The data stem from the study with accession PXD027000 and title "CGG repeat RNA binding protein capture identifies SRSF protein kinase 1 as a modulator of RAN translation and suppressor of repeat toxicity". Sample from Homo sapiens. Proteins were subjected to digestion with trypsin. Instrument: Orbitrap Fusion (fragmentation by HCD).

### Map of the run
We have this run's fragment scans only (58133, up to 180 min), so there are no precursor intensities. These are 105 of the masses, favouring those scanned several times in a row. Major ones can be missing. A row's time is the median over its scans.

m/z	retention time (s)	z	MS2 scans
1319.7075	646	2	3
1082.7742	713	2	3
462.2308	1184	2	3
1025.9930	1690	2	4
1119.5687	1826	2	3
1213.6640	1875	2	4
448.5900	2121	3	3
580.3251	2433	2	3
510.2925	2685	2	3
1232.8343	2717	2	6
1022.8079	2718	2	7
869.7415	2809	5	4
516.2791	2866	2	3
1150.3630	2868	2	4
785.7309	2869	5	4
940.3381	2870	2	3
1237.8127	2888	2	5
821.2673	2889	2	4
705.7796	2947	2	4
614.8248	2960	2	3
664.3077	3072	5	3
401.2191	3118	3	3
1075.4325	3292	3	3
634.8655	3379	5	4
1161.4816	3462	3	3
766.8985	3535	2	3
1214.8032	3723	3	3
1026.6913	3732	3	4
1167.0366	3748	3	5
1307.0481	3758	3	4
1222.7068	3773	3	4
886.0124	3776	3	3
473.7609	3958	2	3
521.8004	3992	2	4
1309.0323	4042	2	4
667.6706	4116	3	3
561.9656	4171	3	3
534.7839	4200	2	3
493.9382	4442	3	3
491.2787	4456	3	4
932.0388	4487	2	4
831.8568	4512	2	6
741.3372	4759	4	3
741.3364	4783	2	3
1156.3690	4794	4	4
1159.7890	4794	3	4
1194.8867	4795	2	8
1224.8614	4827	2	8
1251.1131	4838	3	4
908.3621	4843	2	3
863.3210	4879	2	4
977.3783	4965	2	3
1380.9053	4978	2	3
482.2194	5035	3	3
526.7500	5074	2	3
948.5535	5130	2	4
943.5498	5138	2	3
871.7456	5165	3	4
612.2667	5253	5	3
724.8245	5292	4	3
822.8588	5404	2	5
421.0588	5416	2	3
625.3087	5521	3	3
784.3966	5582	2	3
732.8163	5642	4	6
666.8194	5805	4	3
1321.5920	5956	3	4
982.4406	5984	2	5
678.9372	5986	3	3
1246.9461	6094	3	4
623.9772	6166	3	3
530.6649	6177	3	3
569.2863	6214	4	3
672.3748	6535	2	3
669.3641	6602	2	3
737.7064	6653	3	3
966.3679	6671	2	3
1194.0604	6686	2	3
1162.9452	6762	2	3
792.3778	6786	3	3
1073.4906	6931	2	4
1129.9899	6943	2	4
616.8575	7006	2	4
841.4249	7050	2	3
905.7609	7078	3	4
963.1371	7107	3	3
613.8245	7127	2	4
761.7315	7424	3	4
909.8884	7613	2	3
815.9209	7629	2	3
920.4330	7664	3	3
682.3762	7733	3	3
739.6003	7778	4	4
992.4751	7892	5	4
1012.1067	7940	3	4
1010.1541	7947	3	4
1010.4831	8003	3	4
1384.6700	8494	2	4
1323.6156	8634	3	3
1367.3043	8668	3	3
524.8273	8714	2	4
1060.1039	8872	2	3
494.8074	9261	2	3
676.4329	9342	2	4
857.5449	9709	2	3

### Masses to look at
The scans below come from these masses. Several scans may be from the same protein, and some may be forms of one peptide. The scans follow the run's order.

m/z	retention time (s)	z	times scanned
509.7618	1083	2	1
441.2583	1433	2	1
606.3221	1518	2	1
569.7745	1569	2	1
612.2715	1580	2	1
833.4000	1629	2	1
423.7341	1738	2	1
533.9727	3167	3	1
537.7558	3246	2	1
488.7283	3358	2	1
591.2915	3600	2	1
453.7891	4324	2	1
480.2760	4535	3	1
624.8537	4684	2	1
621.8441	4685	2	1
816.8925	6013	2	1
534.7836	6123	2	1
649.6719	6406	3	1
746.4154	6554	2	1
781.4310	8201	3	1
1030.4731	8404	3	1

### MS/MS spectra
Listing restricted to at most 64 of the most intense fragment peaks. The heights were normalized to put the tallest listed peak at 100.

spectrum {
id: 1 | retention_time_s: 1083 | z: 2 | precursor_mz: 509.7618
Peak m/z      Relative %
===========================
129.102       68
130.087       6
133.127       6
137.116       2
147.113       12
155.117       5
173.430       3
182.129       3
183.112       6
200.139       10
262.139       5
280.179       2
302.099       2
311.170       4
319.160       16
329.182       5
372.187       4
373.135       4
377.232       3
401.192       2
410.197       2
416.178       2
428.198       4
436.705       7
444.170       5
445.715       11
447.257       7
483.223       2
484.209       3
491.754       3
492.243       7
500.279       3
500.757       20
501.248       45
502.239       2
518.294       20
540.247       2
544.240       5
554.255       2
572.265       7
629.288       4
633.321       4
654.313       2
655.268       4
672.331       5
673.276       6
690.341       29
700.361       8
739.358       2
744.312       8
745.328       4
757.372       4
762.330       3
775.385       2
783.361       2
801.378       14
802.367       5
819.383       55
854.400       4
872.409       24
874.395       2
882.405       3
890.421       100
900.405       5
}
Annotated peaks: 147.113 -> y1; 262.139 -> y2; 319.160 -> y3; 447.257 -> y4; 518.294 -> y5; 633.321 -> y6; 690.341 -> y7; 819.383 -> y8; 410.197 -> y8++; 890.421 -> y9; 445.715 -> y9++; 200.139 -> b2; 329.182 -> b3; 572.265 -> b6; 700.361 -> b7; 872.409 -> b9; 436.705 -> b9++; 129.102 -> y1-H2O; 130.087 -> y1-NH3; 500.279 -> y5-H2O; 672.331 -> y7-H2O; 801.378 -> y8-H2O; 401.192 -> y8-H2O++; 182.129 -> b2-H2O; 183.112 -> b2-NH3; 311.170 -> b3-H2O; 483.223 -> b5-H2O; 484.209 -> b5-NH3; 554.255 -> b6-H2O; 854.400 -> b9-H2O; 428.198 -> b9-NH3++; 500.757 -> precursor-H2O++; 501.248 -> precursor-NH3++; 302.099 -> EGD internal; 372.187 -> GDAK internal; 373.135 -> AEGD internal
ID: KAEGDAKGDK
Estimated probability: 99%
Lower-ranked matches: -
From: Non-histone chromosomal protein HMG-17 (HMGN2, P05204)

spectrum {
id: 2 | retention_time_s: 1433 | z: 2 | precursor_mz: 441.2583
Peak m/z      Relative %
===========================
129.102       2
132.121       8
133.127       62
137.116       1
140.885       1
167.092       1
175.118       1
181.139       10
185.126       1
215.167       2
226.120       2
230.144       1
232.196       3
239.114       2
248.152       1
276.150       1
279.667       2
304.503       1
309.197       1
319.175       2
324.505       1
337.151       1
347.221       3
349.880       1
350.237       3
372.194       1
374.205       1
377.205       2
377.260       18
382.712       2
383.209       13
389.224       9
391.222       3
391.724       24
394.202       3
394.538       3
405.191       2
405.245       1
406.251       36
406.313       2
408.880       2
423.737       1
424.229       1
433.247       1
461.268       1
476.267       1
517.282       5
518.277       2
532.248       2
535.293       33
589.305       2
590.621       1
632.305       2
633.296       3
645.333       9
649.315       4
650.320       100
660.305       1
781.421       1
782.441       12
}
Annotated peaks: 181.139 -> y1; 309.197 -> y2; 406.251 -> y3; 535.293 -> y4; 650.320 -> y5; 782.441 -> y6; 391.724 -> y6++; 232.196 -> b2; 347.221 -> b3; 476.267 -> b4; 389.224 -> y3-NH3; 517.282 -> y4-H2O; 632.305 -> y5-H2O; 633.296 -> y5-NH3; 383.209 -> y6-NH3++; 215.167 -> b2-NH3; 226.120 -> PQ internal; 248.152 -> K(+4)D internal
ID: VK(+4)DEPQR(+6)
Estimated probability: 99%
Lower-ranked matches: -
From: Non-histone chromosomal protein HMG-17 (HMGN2, P05204) (or a close relative)

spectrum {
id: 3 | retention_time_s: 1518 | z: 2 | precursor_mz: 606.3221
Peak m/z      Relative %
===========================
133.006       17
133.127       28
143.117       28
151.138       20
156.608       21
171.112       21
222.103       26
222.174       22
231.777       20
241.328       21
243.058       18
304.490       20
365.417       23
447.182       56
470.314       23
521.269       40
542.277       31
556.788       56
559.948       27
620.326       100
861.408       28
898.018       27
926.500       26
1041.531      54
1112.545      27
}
Annotated peaks: 151.138 -> y1; 222.174 -> y2; 620.326 -> y6; 926.500 -> y9; 1041.531 -> y10; 521.269 -> y10++; 556.788 -> y11++; 171.112 -> b2; 861.408 -> b9; 133.127 -> y1-H2O; 143.117 -> a2
ID: VADSSK(+4)GPDEAK(+4)
Estimated probability: 99%
Lower-ranked matches: -
From: Heterogeneous nuclear ribonucleoprotein Q (SYNCRIP, O60506)

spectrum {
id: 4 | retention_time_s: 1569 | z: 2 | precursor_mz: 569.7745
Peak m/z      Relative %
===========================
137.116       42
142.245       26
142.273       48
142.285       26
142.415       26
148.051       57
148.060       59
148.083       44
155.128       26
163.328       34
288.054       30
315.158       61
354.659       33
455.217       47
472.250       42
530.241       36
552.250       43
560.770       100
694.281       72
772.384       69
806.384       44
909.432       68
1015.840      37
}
Annotated peaks: 155.128 -> y1; 315.158 -> y2; 772.384 -> y6; 909.432 -> y7; 455.217 -> y7++; 137.116 -> y1-H2O; 694.281 -> b6-NH3; 806.384 -> b7-H2O; 560.770 -> precursor-H2O++
ID: QTHSQELC(cam)K(+8)
Estimated probability: 99%
Lower-ranked matches: -
From: Kinesin-like protein KIF11 (KIF11, P52732)

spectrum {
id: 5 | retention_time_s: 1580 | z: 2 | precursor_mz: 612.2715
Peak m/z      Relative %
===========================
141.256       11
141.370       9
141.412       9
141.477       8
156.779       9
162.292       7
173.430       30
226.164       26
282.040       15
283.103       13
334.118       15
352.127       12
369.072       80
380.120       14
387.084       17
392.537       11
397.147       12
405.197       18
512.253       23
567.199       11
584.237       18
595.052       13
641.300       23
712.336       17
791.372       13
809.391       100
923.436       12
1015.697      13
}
Annotated peaks: 226.164 -> y2; 512.253 -> y5; 641.300 -> y6; 712.336 -> y7; 809.391 -> y8; 405.197 -> y8++; 923.436 -> y9; 791.372 -> y8-H2O; 283.103 -> b3-H2O; 397.147 -> b4-H2O
ID: EGNNPAENGDAK(+8)
Estimated probability: 99%
Lower-ranked matches: -
From: Non-histone chromosomal protein HMG-17 (HMGN2, P05204)

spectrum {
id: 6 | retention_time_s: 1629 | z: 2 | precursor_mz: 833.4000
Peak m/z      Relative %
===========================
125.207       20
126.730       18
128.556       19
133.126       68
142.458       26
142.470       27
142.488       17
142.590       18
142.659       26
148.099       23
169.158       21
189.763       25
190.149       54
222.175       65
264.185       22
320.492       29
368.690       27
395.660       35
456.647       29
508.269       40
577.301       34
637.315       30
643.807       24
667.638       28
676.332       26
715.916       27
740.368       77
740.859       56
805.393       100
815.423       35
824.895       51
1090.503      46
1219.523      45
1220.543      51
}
Annotated peaks: 222.175 -> y2; 508.269 -> y5; 637.315 -> y6; 805.393 -> y8; 1090.503 -> y11; 676.332 -> y13++; 740.368 -> y15++; 133.126 -> y1-H2O; 824.895 -> precursor-NH3++
ID: ADAGK(+4)EGNNPAENGDAK(+4)
Estimated probability: 90%
Lower-ranked matches: -
From: Non-histone chromosomal protein HMG-17 (HMGN2, P05204)

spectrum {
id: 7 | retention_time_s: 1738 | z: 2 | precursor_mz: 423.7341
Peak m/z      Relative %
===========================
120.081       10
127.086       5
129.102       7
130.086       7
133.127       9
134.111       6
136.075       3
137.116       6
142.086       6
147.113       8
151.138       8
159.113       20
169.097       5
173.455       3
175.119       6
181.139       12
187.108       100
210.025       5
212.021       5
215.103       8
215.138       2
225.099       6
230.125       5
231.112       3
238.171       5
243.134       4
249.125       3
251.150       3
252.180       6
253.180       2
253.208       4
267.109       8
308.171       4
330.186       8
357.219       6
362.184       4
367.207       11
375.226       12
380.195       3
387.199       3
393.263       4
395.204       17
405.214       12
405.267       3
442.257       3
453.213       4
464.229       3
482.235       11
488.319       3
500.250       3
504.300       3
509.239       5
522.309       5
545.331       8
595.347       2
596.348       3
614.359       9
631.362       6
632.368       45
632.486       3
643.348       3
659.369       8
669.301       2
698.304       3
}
Annotated peaks: 151.138 -> y1; 238.171 -> y2; 375.226 -> y3; 488.319 -> y4; 545.331 -> y5; 632.368 -> y6; 215.103 -> b2; 133.127 -> y1-H2O; 134.111 -> y1-NH3; 357.219 -> y3-H2O; 614.359 -> y6-H2O; 308.171 -> y6-NH3++; 187.108 -> a2; 225.099 -> HS internal; 251.150 -> LH internal; 395.204 -> SGLH internal
ID: DVSGLHSK(+4)
Estimated probability: 99%
Lower-ranked matches: -
From: Kinesin-like protein KIF11 (KIF11, P52732)

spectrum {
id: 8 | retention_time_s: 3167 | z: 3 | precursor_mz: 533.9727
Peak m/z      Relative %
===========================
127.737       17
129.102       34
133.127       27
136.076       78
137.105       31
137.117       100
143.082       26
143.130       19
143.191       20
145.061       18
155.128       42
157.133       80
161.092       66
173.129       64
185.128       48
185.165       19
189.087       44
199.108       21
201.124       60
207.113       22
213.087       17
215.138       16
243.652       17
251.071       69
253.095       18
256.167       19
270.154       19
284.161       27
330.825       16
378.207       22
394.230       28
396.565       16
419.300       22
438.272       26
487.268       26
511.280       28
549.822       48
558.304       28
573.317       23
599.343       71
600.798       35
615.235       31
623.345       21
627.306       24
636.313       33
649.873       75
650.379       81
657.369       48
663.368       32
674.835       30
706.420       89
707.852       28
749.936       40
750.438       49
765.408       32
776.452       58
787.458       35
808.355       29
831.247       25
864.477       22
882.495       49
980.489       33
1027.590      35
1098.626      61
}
Annotated peaks: 155.128 -> y1; 419.300 -> y3; 663.368 -> y5; 776.452 -> y6; 1027.590 -> y8; 1098.626 -> y9; 549.822 -> y9++; 599.343 -> y10++; 649.873 -> y11++; 706.420 -> y12++; 749.936 -> y13++; 189.087 -> b2; 573.317 -> b6; 137.117 -> y1-H2O; 284.161 -> b3-H2O; 161.092 -> a2; 650.379 -> y11++ iso1; 750.438 -> y13++ iso1
ID: TSLTVADK(+8)IEDQK(+8)K(+8)
Estimated probability: 99%
Lower-ranked matches: -
From: Kinesin-like protein KIF11 (KIF11, P52732)

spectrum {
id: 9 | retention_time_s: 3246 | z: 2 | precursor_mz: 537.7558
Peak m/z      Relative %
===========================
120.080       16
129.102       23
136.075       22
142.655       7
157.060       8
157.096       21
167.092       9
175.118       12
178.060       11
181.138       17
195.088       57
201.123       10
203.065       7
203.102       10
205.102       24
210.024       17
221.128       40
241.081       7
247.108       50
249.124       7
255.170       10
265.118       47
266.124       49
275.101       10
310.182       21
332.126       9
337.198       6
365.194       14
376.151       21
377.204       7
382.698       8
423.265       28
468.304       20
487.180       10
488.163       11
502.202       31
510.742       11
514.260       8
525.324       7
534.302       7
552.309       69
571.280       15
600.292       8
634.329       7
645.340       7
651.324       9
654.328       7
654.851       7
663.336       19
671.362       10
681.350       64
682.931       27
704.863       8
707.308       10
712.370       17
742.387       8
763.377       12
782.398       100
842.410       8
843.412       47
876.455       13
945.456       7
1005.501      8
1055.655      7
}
Annotated peaks: 181.138 -> y1; 310.182 -> y2; 423.265 -> y3; 552.309 -> y4; 681.350 -> y5; 782.398 -> y6; 945.456 -> y7; 534.302 -> y4-H2O; 663.336 -> y5-H2O; 382.698 -> y6-H2O++; 275.101 -> b2-H2O; 376.151 -> b3-H2O; 265.118 -> a2; 136.075 -> imm(Y)
ID: EYTEEIER(+6)
Estimated probability: 99%
Lower-ranked matches: -
From: Kinesin-like protein KIF11 (KIF11, P52732)

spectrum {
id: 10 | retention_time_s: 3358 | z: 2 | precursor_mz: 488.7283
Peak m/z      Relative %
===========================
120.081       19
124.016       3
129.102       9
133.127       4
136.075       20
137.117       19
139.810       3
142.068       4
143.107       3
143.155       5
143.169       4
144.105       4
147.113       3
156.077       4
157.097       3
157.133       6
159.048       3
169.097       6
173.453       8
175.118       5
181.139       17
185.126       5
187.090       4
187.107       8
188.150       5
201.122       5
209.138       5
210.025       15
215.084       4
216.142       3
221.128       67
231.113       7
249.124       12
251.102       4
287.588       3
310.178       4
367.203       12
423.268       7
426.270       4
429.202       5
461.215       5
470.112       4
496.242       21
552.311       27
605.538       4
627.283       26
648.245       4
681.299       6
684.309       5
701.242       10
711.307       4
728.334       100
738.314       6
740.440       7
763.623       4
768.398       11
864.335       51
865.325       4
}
Annotated peaks: 181.139 -> y1; 310.178 -> y2; 367.203 -> y3; 496.242 -> y4; 627.283 -> y5; 728.334 -> y6; 249.124 -> b2; 711.307 -> y6-NH3; 429.202 -> y7-H2O++; 231.113 -> b2-H2O; 221.128 -> a2; 120.081 -> imm(F)
ID: TFTMEGER(+6)
Estimated probability: 99%
Lower-ranked matches: -
From: Kinesin-like protein KIF11 (KIF11, P52732)

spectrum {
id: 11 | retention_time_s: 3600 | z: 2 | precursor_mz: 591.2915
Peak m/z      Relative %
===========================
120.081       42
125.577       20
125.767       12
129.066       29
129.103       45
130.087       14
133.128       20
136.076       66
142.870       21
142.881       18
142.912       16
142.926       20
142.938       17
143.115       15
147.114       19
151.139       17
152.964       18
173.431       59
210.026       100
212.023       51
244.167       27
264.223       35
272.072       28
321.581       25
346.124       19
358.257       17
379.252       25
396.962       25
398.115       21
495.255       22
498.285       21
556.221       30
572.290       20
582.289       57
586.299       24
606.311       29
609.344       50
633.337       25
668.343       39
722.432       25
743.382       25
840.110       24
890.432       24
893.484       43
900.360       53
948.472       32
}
Annotated peaks: 151.139 -> y1; 264.223 -> y2; 379.252 -> y3; 609.344 -> y5; 722.432 -> y6; 893.484 -> y8; 346.124 -> b3; 133.128 -> y1-H2O; 272.072 -> b2-NH3; 556.221 -> b5-NH3; 900.360 -> b8-H2O; 582.289 -> precursor-H2O++
ID: QC(cam)GNLTEDLK(+4)
Estimated probability: 99%
Lower-ranked matches: -
From: Kinesin-like protein KIF11 (KIF11, P52732)

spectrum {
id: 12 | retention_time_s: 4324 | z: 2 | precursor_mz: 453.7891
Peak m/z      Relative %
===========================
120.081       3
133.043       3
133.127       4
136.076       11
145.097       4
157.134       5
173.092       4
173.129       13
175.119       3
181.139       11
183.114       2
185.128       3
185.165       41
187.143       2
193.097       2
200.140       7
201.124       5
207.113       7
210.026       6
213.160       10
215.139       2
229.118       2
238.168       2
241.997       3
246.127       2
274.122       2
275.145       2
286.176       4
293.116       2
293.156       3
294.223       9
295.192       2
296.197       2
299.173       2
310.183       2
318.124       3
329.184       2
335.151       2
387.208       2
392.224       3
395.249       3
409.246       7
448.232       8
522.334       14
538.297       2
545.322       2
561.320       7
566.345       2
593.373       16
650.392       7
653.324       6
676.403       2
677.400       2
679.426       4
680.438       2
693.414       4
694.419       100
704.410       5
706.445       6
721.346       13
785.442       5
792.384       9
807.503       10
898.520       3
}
Annotated peaks: 181.139 -> y1; 310.183 -> y2; 522.334 -> y4; 593.373 -> y5; 694.419 -> y6; 807.503 -> y7; 213.160 -> b2; 293.156 -> y2-NH3; 392.224 -> y3-NH3; 676.403 -> y6-H2O; 395.249 -> y7-H2O++; 296.197 -> b3-H2O; 185.165 -> a2; 145.097 -> TA-CO internal; 157.134 -> AL-CO internal; 173.092 -> TA internal; 185.128 -> AL internal; 187.143 -> IT-CO internal; 201.124 -> VE-CO internal; 215.139 -> IT internal; 229.118 -> VE internal; 286.176 -> ITA internal
ID: VITALVER(+6)
Estimated probability: 99%
Lower-ranked matches: -
From: Kinesin-like protein KIF11 (KIF11, P52732)

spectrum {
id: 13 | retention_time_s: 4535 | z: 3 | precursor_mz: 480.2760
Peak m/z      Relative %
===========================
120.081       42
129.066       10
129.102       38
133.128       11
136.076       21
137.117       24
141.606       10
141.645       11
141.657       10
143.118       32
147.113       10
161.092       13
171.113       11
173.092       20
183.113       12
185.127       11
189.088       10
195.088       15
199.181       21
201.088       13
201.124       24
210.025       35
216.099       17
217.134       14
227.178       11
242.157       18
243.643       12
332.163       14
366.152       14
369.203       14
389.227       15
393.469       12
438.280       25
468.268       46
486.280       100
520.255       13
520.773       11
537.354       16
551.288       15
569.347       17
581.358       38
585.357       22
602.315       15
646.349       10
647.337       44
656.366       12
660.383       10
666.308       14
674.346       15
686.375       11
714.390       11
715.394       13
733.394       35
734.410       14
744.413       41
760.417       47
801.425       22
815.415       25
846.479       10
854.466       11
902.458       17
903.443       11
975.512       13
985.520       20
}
Annotated peaks: 242.157 -> y2; 389.227 -> y3; 486.280 -> y4; 243.643 -> y4++; 585.357 -> y5; 714.390 -> y6; 801.425 -> y7; 902.458 -> y8; 438.280 -> b4; 537.354 -> b5; 854.466 -> b8; 137.117 -> y1-H2O; 468.268 -> y4-H2O; 120.081 -> imm(F)
ID: SK(+8)ITVTSEVPFSK(+8)
Estimated probability: 98%
Lower-ranked matches: -
From: Large ribosomal subunit protein eL22 (RPL22, P35268)

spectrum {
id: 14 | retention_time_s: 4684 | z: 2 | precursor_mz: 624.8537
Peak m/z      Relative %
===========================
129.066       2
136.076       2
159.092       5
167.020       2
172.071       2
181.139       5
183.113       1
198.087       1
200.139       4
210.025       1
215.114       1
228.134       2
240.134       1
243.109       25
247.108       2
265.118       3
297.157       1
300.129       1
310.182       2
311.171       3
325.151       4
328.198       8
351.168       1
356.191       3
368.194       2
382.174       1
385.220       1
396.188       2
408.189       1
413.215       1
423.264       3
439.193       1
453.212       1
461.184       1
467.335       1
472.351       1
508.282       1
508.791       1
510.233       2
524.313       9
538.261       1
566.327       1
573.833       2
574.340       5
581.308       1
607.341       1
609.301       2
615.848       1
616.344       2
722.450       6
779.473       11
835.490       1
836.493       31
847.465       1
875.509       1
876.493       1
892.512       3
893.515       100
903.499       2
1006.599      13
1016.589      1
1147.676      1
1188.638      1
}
Annotated peaks: 181.139 -> y1; 310.182 -> y2; 423.264 -> y3; 524.313 -> y4; 722.450 -> y6; 779.473 -> y7; 836.493 -> y8; 893.515 -> y9; 1006.599 -> y10; 129.066 -> b2; 243.109 -> b3; 356.191 -> b4; 413.215 -> b5; 875.509 -> y9-H2O; 876.493 -> y9-NH3; 396.188 -> b5-NH3; 453.212 -> b6-NH3; 510.233 -> b7-NH3; 609.301 -> b8-NH3; 215.114 -> a3; 328.198 -> a4; 385.220 -> a5; 615.848 -> precursor-H2O++; 616.344 -> precursor-NH3++; 172.071 -> GN internal; 200.139 -> NL-CO internal; 228.134 -> NL internal
ID: AGNLGGGVVTIER(+6)
Estimated probability: 99%
Lower-ranked matches: -
From: Large ribosomal subunit protein eL22 (RPL22, P35268)

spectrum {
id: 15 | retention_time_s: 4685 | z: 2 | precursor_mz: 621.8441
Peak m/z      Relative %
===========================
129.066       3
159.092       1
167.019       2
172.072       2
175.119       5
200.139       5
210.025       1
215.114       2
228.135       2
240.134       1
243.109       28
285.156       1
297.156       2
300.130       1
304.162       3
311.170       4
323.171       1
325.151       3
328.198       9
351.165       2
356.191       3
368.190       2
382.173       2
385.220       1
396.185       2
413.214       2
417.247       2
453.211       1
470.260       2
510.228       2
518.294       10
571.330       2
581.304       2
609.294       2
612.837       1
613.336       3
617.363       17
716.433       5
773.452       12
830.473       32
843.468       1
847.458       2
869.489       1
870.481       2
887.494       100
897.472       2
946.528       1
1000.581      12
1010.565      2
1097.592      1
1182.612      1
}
Against scan 14, the neutral mass is about 6.02 Da lighter. Shared peaks include scan 14's b2, b3, b4 and b5. Moved by the same mass: that scan's y1 to 175.119, y2 to 304.162, y3 to 417.247, y4 to 518.294, y6 to 716.433.
Annotated peaks: 175.119 -> y1; 304.162 -> y2; 417.247 -> y3; 518.294 -> y4; 617.363 -> y5; 716.433 -> y6; 773.452 -> y7; 830.473 -> y8; 887.494 -> y9; 1000.581 -> y10; 129.066 -> b2; 243.109 -> b3; 356.191 -> b4; 413.214 -> b5; 869.489 -> y9-H2O; 1097.592 -> y11-NH3; 396.185 -> b5-NH3; 453.211 -> b6-NH3; 510.228 -> b7-NH3; 609.294 -> b8-NH3; 215.114 -> a3; 328.198 -> a4; 385.220 -> a5; 612.837 -> precursor-H2O++; 613.336 -> precursor-NH3++; 172.072 -> GN internal; 200.139 -> NL-CO internal; 228.135 -> NL internal; 285.156 -> GNL internal
ID: AGNLGGGVVTIER
Estimated probability: 99%
Lower-ranked matches: -
From: Large ribosomal subunit protein eL22 (RPL22, P35268)

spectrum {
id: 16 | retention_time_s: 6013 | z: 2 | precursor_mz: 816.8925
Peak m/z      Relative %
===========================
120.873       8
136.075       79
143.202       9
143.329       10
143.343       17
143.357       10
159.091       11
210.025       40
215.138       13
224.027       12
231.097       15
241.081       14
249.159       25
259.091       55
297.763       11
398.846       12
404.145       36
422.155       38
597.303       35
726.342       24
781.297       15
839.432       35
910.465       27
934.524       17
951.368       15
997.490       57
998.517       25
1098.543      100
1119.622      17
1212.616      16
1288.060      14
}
Annotated peaks: 597.303 -> y5; 726.342 -> y6; 839.432 -> y7; 910.465 -> y8; 997.490 -> y9; 1098.543 -> y10; 259.091 -> b2; 422.155 -> b3; 241.081 -> b2-H2O; 404.145 -> b3-H2O; 231.097 -> a2; 215.138 -> IT internal; 136.075 -> imm(Y)
ID: EEYITSALESTEEK(+4)
Estimated probability: 99%
Lower-ranked matches: -
From: Kinesin-like protein KIF11 (KIF11, P52732)

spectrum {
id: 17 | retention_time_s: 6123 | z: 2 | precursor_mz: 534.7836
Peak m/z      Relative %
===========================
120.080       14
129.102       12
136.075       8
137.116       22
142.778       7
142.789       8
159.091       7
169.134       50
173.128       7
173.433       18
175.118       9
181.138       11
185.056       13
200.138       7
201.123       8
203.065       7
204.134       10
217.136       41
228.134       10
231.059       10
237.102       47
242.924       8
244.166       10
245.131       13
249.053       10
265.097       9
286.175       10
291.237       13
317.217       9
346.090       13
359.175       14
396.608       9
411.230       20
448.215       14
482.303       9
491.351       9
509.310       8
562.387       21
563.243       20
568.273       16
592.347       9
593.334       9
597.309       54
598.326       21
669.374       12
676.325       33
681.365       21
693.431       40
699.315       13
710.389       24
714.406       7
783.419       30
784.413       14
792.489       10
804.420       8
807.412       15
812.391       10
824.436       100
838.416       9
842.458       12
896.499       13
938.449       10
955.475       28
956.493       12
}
Annotated peaks: 181.138 -> y1; 411.230 -> y3; 597.309 -> y4; 710.389 -> y5; 824.436 -> y6; 955.475 -> y7; 245.131 -> b2; 359.175 -> b3; 807.412 -> y6-NH3; 938.449 -> y7-NH3; 217.136 -> a2; 159.091 -> imm(W)
ID: LMNLWTER(+6)
Estimated probability: 99%
Lower-ranked matches: -
From: Kinesin-like protein KIF11 (KIF11, P52732)

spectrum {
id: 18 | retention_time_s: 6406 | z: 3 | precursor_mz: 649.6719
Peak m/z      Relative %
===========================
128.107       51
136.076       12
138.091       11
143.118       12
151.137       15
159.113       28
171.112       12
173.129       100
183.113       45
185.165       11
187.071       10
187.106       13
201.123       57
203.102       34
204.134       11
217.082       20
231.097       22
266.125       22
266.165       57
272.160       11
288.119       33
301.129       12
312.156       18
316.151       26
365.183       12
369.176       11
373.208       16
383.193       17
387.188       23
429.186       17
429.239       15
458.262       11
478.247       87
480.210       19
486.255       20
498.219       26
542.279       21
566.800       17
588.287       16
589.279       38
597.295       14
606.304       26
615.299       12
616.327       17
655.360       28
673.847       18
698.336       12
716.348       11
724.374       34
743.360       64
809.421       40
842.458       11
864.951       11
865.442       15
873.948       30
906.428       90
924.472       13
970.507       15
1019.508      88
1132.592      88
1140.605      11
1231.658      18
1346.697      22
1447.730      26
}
Annotated peaks: 151.137 -> y1; 266.165 -> y2; 478.247 -> y4; 606.304 -> y5; 743.360 -> y6; 906.428 -> y7; 1019.508 -> y8; 1132.592 -> y9; 566.800 -> y9++; 1231.658 -> y10; 616.327 -> y10++; 1346.697 -> y11; 673.847 -> y11++; 1447.730 -> y12; 724.374 -> y12++; 809.421 -> y14++; 873.948 -> y15++; 924.472 -> y16++; 201.123 -> b2; 387.188 -> b4; 716.348 -> b7; 588.287 -> y5-H2O; 589.279 -> y5-NH3; 864.951 -> y15-H2O++; 865.442 -> y15-NH3++; 183.113 -> b2-H2O; 312.156 -> b3-H2O; 369.176 -> b4-H2O; 698.336 -> b7-H2O; 173.129 -> a2; 143.118 -> GL-CO internal; 171.112 -> GL internal; 187.071 -> EG internal; 203.102 -> TE-CO internal; 217.082 -> TD internal; 231.097 -> TE internal; 266.125 -> HQ internal; 272.160 -> GLT internal; 288.119 -> TEG internal; 301.129 -> YH internal; 316.151 -> TDV internal; 429.186 -> YHQ internal; 136.076 -> imm(Y)
ID: VTEGLTDVILYHQPDDK(+4)
Estimated probability: 99%
Lower-ranked matches: -
From: Heterogeneous nuclear ribonucleoprotein Q (SYNCRIP, O60506)

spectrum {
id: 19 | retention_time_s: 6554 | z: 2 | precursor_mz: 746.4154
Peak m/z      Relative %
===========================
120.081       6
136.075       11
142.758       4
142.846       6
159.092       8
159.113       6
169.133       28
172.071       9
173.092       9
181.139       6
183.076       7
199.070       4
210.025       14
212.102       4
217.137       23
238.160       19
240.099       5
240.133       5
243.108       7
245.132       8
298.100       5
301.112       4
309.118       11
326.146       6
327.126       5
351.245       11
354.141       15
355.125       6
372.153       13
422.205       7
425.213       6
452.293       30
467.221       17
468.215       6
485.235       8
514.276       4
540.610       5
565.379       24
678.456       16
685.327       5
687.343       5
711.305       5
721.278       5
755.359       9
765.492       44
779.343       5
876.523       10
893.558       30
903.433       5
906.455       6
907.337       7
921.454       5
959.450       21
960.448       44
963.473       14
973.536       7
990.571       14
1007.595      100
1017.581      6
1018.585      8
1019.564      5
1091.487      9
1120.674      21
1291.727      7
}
Annotated peaks: 181.139 -> y1; 238.160 -> y2; 351.245 -> y3; 452.293 -> y4; 565.379 -> y5; 678.456 -> y6; 765.492 -> y7; 893.558 -> y8; 1007.595 -> y9; 1120.674 -> y10; 1291.727 -> y12; 372.153 -> b4; 485.235 -> b5; 876.523 -> y8-NH3; 990.571 -> y9-NH3; 183.076 -> b2-H2O; 240.099 -> b3-H2O; 354.141 -> b4-H2O; 355.125 -> b4-NH3; 467.221 -> b5-H2O; 468.215 -> b5-NH3; 173.092 -> a2; 172.071 -> GN internal; 243.108 -> NQ internal
ID: EAGNINQSLLTLGR(+6)
Estimated probability: 99%
Lower-ranked matches: -
From: Kinesin-like protein KIF11 (KIF11, P52732)

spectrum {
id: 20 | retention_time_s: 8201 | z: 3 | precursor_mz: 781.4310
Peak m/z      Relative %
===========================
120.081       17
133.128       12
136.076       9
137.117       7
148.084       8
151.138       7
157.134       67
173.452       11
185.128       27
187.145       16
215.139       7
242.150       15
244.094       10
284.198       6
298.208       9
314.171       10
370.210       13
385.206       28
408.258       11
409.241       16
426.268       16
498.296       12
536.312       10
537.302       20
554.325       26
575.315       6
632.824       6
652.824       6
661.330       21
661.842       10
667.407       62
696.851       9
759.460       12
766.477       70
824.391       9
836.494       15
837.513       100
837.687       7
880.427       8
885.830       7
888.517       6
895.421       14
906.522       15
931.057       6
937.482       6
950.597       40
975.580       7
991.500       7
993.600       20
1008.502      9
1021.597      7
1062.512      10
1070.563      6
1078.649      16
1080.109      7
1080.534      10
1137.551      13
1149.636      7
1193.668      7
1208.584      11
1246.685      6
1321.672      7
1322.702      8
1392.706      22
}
Annotated peaks: 151.138 -> y1; 298.208 -> y2; 426.268 -> y3; 554.325 -> y4; 667.407 -> y5; 766.477 -> y6; 837.513 -> y7; 950.597 -> y8; 1078.649 -> y10; 1193.668 -> y11; 1322.702 -> y12; 185.128 -> b2; 314.171 -> b3; 385.206 -> b4; 498.296 -> b5; 759.460 -> b7; 906.522 -> b8; 575.315 -> b10++; 632.824 -> b11++; 1321.672 -> b12; 661.330 -> b12++; 1392.706 -> b13; 696.851 -> b13++; 133.128 -> y1-H2O; 409.241 -> y3-NH3; 536.312 -> y4-H2O; 537.302 -> y4-NH3; 1070.563 -> y19-H2O++; 888.517 -> b8-H2O; 652.824 -> b12-NH3++; 157.134 -> a2; 242.150 -> LQ internal; 244.094 -> NE internal; 284.198 -> LAV internal; 370.210 -> LQQ internal; 120.081 -> imm(F)
ID: AIEALK(+4)EFNEDGALAVLQQFK(+4)
Estimated probability: 99%
Lower-ranked matches: -
From: Heterogeneous nuclear ribonucleoprotein Q (SYNCRIP, O60506)

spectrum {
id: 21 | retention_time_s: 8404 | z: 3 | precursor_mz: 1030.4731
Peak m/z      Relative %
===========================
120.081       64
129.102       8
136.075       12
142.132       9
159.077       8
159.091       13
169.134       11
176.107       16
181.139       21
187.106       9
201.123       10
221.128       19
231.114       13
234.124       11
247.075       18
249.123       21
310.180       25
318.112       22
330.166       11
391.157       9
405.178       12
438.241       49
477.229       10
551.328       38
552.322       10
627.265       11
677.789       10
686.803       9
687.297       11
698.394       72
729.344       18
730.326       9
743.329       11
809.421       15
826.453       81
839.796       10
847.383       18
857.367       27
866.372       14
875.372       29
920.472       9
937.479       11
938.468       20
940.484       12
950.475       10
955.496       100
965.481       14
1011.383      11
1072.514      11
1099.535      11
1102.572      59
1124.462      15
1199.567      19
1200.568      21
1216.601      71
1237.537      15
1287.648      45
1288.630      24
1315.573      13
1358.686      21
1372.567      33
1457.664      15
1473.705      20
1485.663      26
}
Annotated peaks: 181.139 -> y1; 310.180 -> y2; 438.241 -> y3; 551.328 -> y4; 698.394 -> y5; 826.453 -> y6; 955.496 -> y7; 1102.572 -> y8; 1216.601 -> y9; 1287.648 -> y10; 1358.686 -> y11; 1473.705 -> y12; 249.123 -> b2; 477.229 -> b4; 875.372 -> b7; 1315.573 -> b11; 1372.567 -> b12; 686.803 -> b12++; 1485.663 -> b13; 743.329 -> b13++; 866.372 -> b15++; 809.421 -> y6-NH3; 937.479 -> y7-H2O; 938.468 -> y7-NH3; 1199.567 -> y9-NH3; 231.114 -> b2-H2O; 857.367 -> b7-H2O; 677.789 -> b12-H2O++; 221.128 -> a2; 847.383 -> a7; 1457.664 -> a13; 247.075 -> MD internal; 318.112 -> MDA internal; 330.166 -> TLD internal; 405.178 -> FEQ internal; 120.081 -> imm(F); 1200.568 -> y9-NH3 iso1
ID: FTLDC(cam)THPVEDGIMDAANFEQFLQER(+6)
Estimated probability: 99%
Lower-ranked matches: -
From: Large ribosomal subunit protein eL22 (RPL22, P35268)

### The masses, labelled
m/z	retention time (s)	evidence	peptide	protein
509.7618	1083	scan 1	KAEGDAKGDK	HMGN2
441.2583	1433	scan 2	VK(+4)DEPQR(+6)	HMGN2 (or a close relative)
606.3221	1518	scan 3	VADSSK(+4)GPDEAK(+4)	SYNCRIP
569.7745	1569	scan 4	QTHSQELC(cam)K(+8)	KIF11
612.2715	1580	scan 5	EGNNPAENGDAK(+8)	HMGN2
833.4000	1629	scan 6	ADAGK(+4)EGNNPAENGDAK(+4)	HMGN2
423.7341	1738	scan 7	DVSGLHSK(+4)	KIF11
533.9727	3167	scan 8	TSLTVADK(+8)IEDQK(+8)K(+8)	KIF11
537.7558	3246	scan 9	EYTEEIER(+6)	KIF11
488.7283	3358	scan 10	TFTMEGER(+6)	KIF11
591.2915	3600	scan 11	QC(cam)GNLTEDLK(+4)	KIF11
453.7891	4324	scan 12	VITALVER(+6)	KIF11
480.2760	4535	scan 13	SK(+8)ITVTSEVPFSK(+8)	RPL22
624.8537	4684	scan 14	AGNLGGGVVTIER(+6)	RPL22
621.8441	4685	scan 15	AGNLGGGVVTIER	RPL22
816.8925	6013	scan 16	EEYITSALESTEEK(+4)	KIF11
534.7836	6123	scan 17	LMNLWTER(+6)	KIF11
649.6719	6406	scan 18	VTEGLTDVILYHQPDDK(+4)	SYNCRIP
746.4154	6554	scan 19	EAGNINQSLLTLGR(+6)	KIF11
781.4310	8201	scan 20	AIEALK(+4)EFNEDGALAVLQQFK(+4)	SYNCRIP
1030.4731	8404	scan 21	FTLDC(cam)THPVEDGIMDAANFEQFLQER(+6)	RPL22

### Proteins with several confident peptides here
- Scans 1, 2, 5 and 6: 4 peptides of Non-histone chromosomal protein HMG-17 (HMGN2, P05204). These scans cover residues 5-14, 17-23 and 60-76 of its 90 residues. 1 of the peptides could also come from a close relative.
- Scans 3, 18 and 20: 3 peptides of Heterogeneous nuclear ribonucleoprotein Q (SYNCRIP, O60506). These scans cover residues 61-81, 112-123 and 266-282 of its 623 residues.
- Scans 4, 7, 8, 9, 10, 11, 12, 16, 17 and 19: 10 peptides of Kinesin-like protein KIF11 (KIF11, P52732). These scans cover residues 112-119, 284-305, 377-384, 478-491, 509-516, 660-673, 703-712 and 716-732 of its 1056 residues.
- Scans 13, 14, 15 and 21: 3 peptides of Large ribosomal subunit protein eL22 (RPL22, P35268). These scans cover residues 21-46, 53-65 and 68-80 of its 128 residues.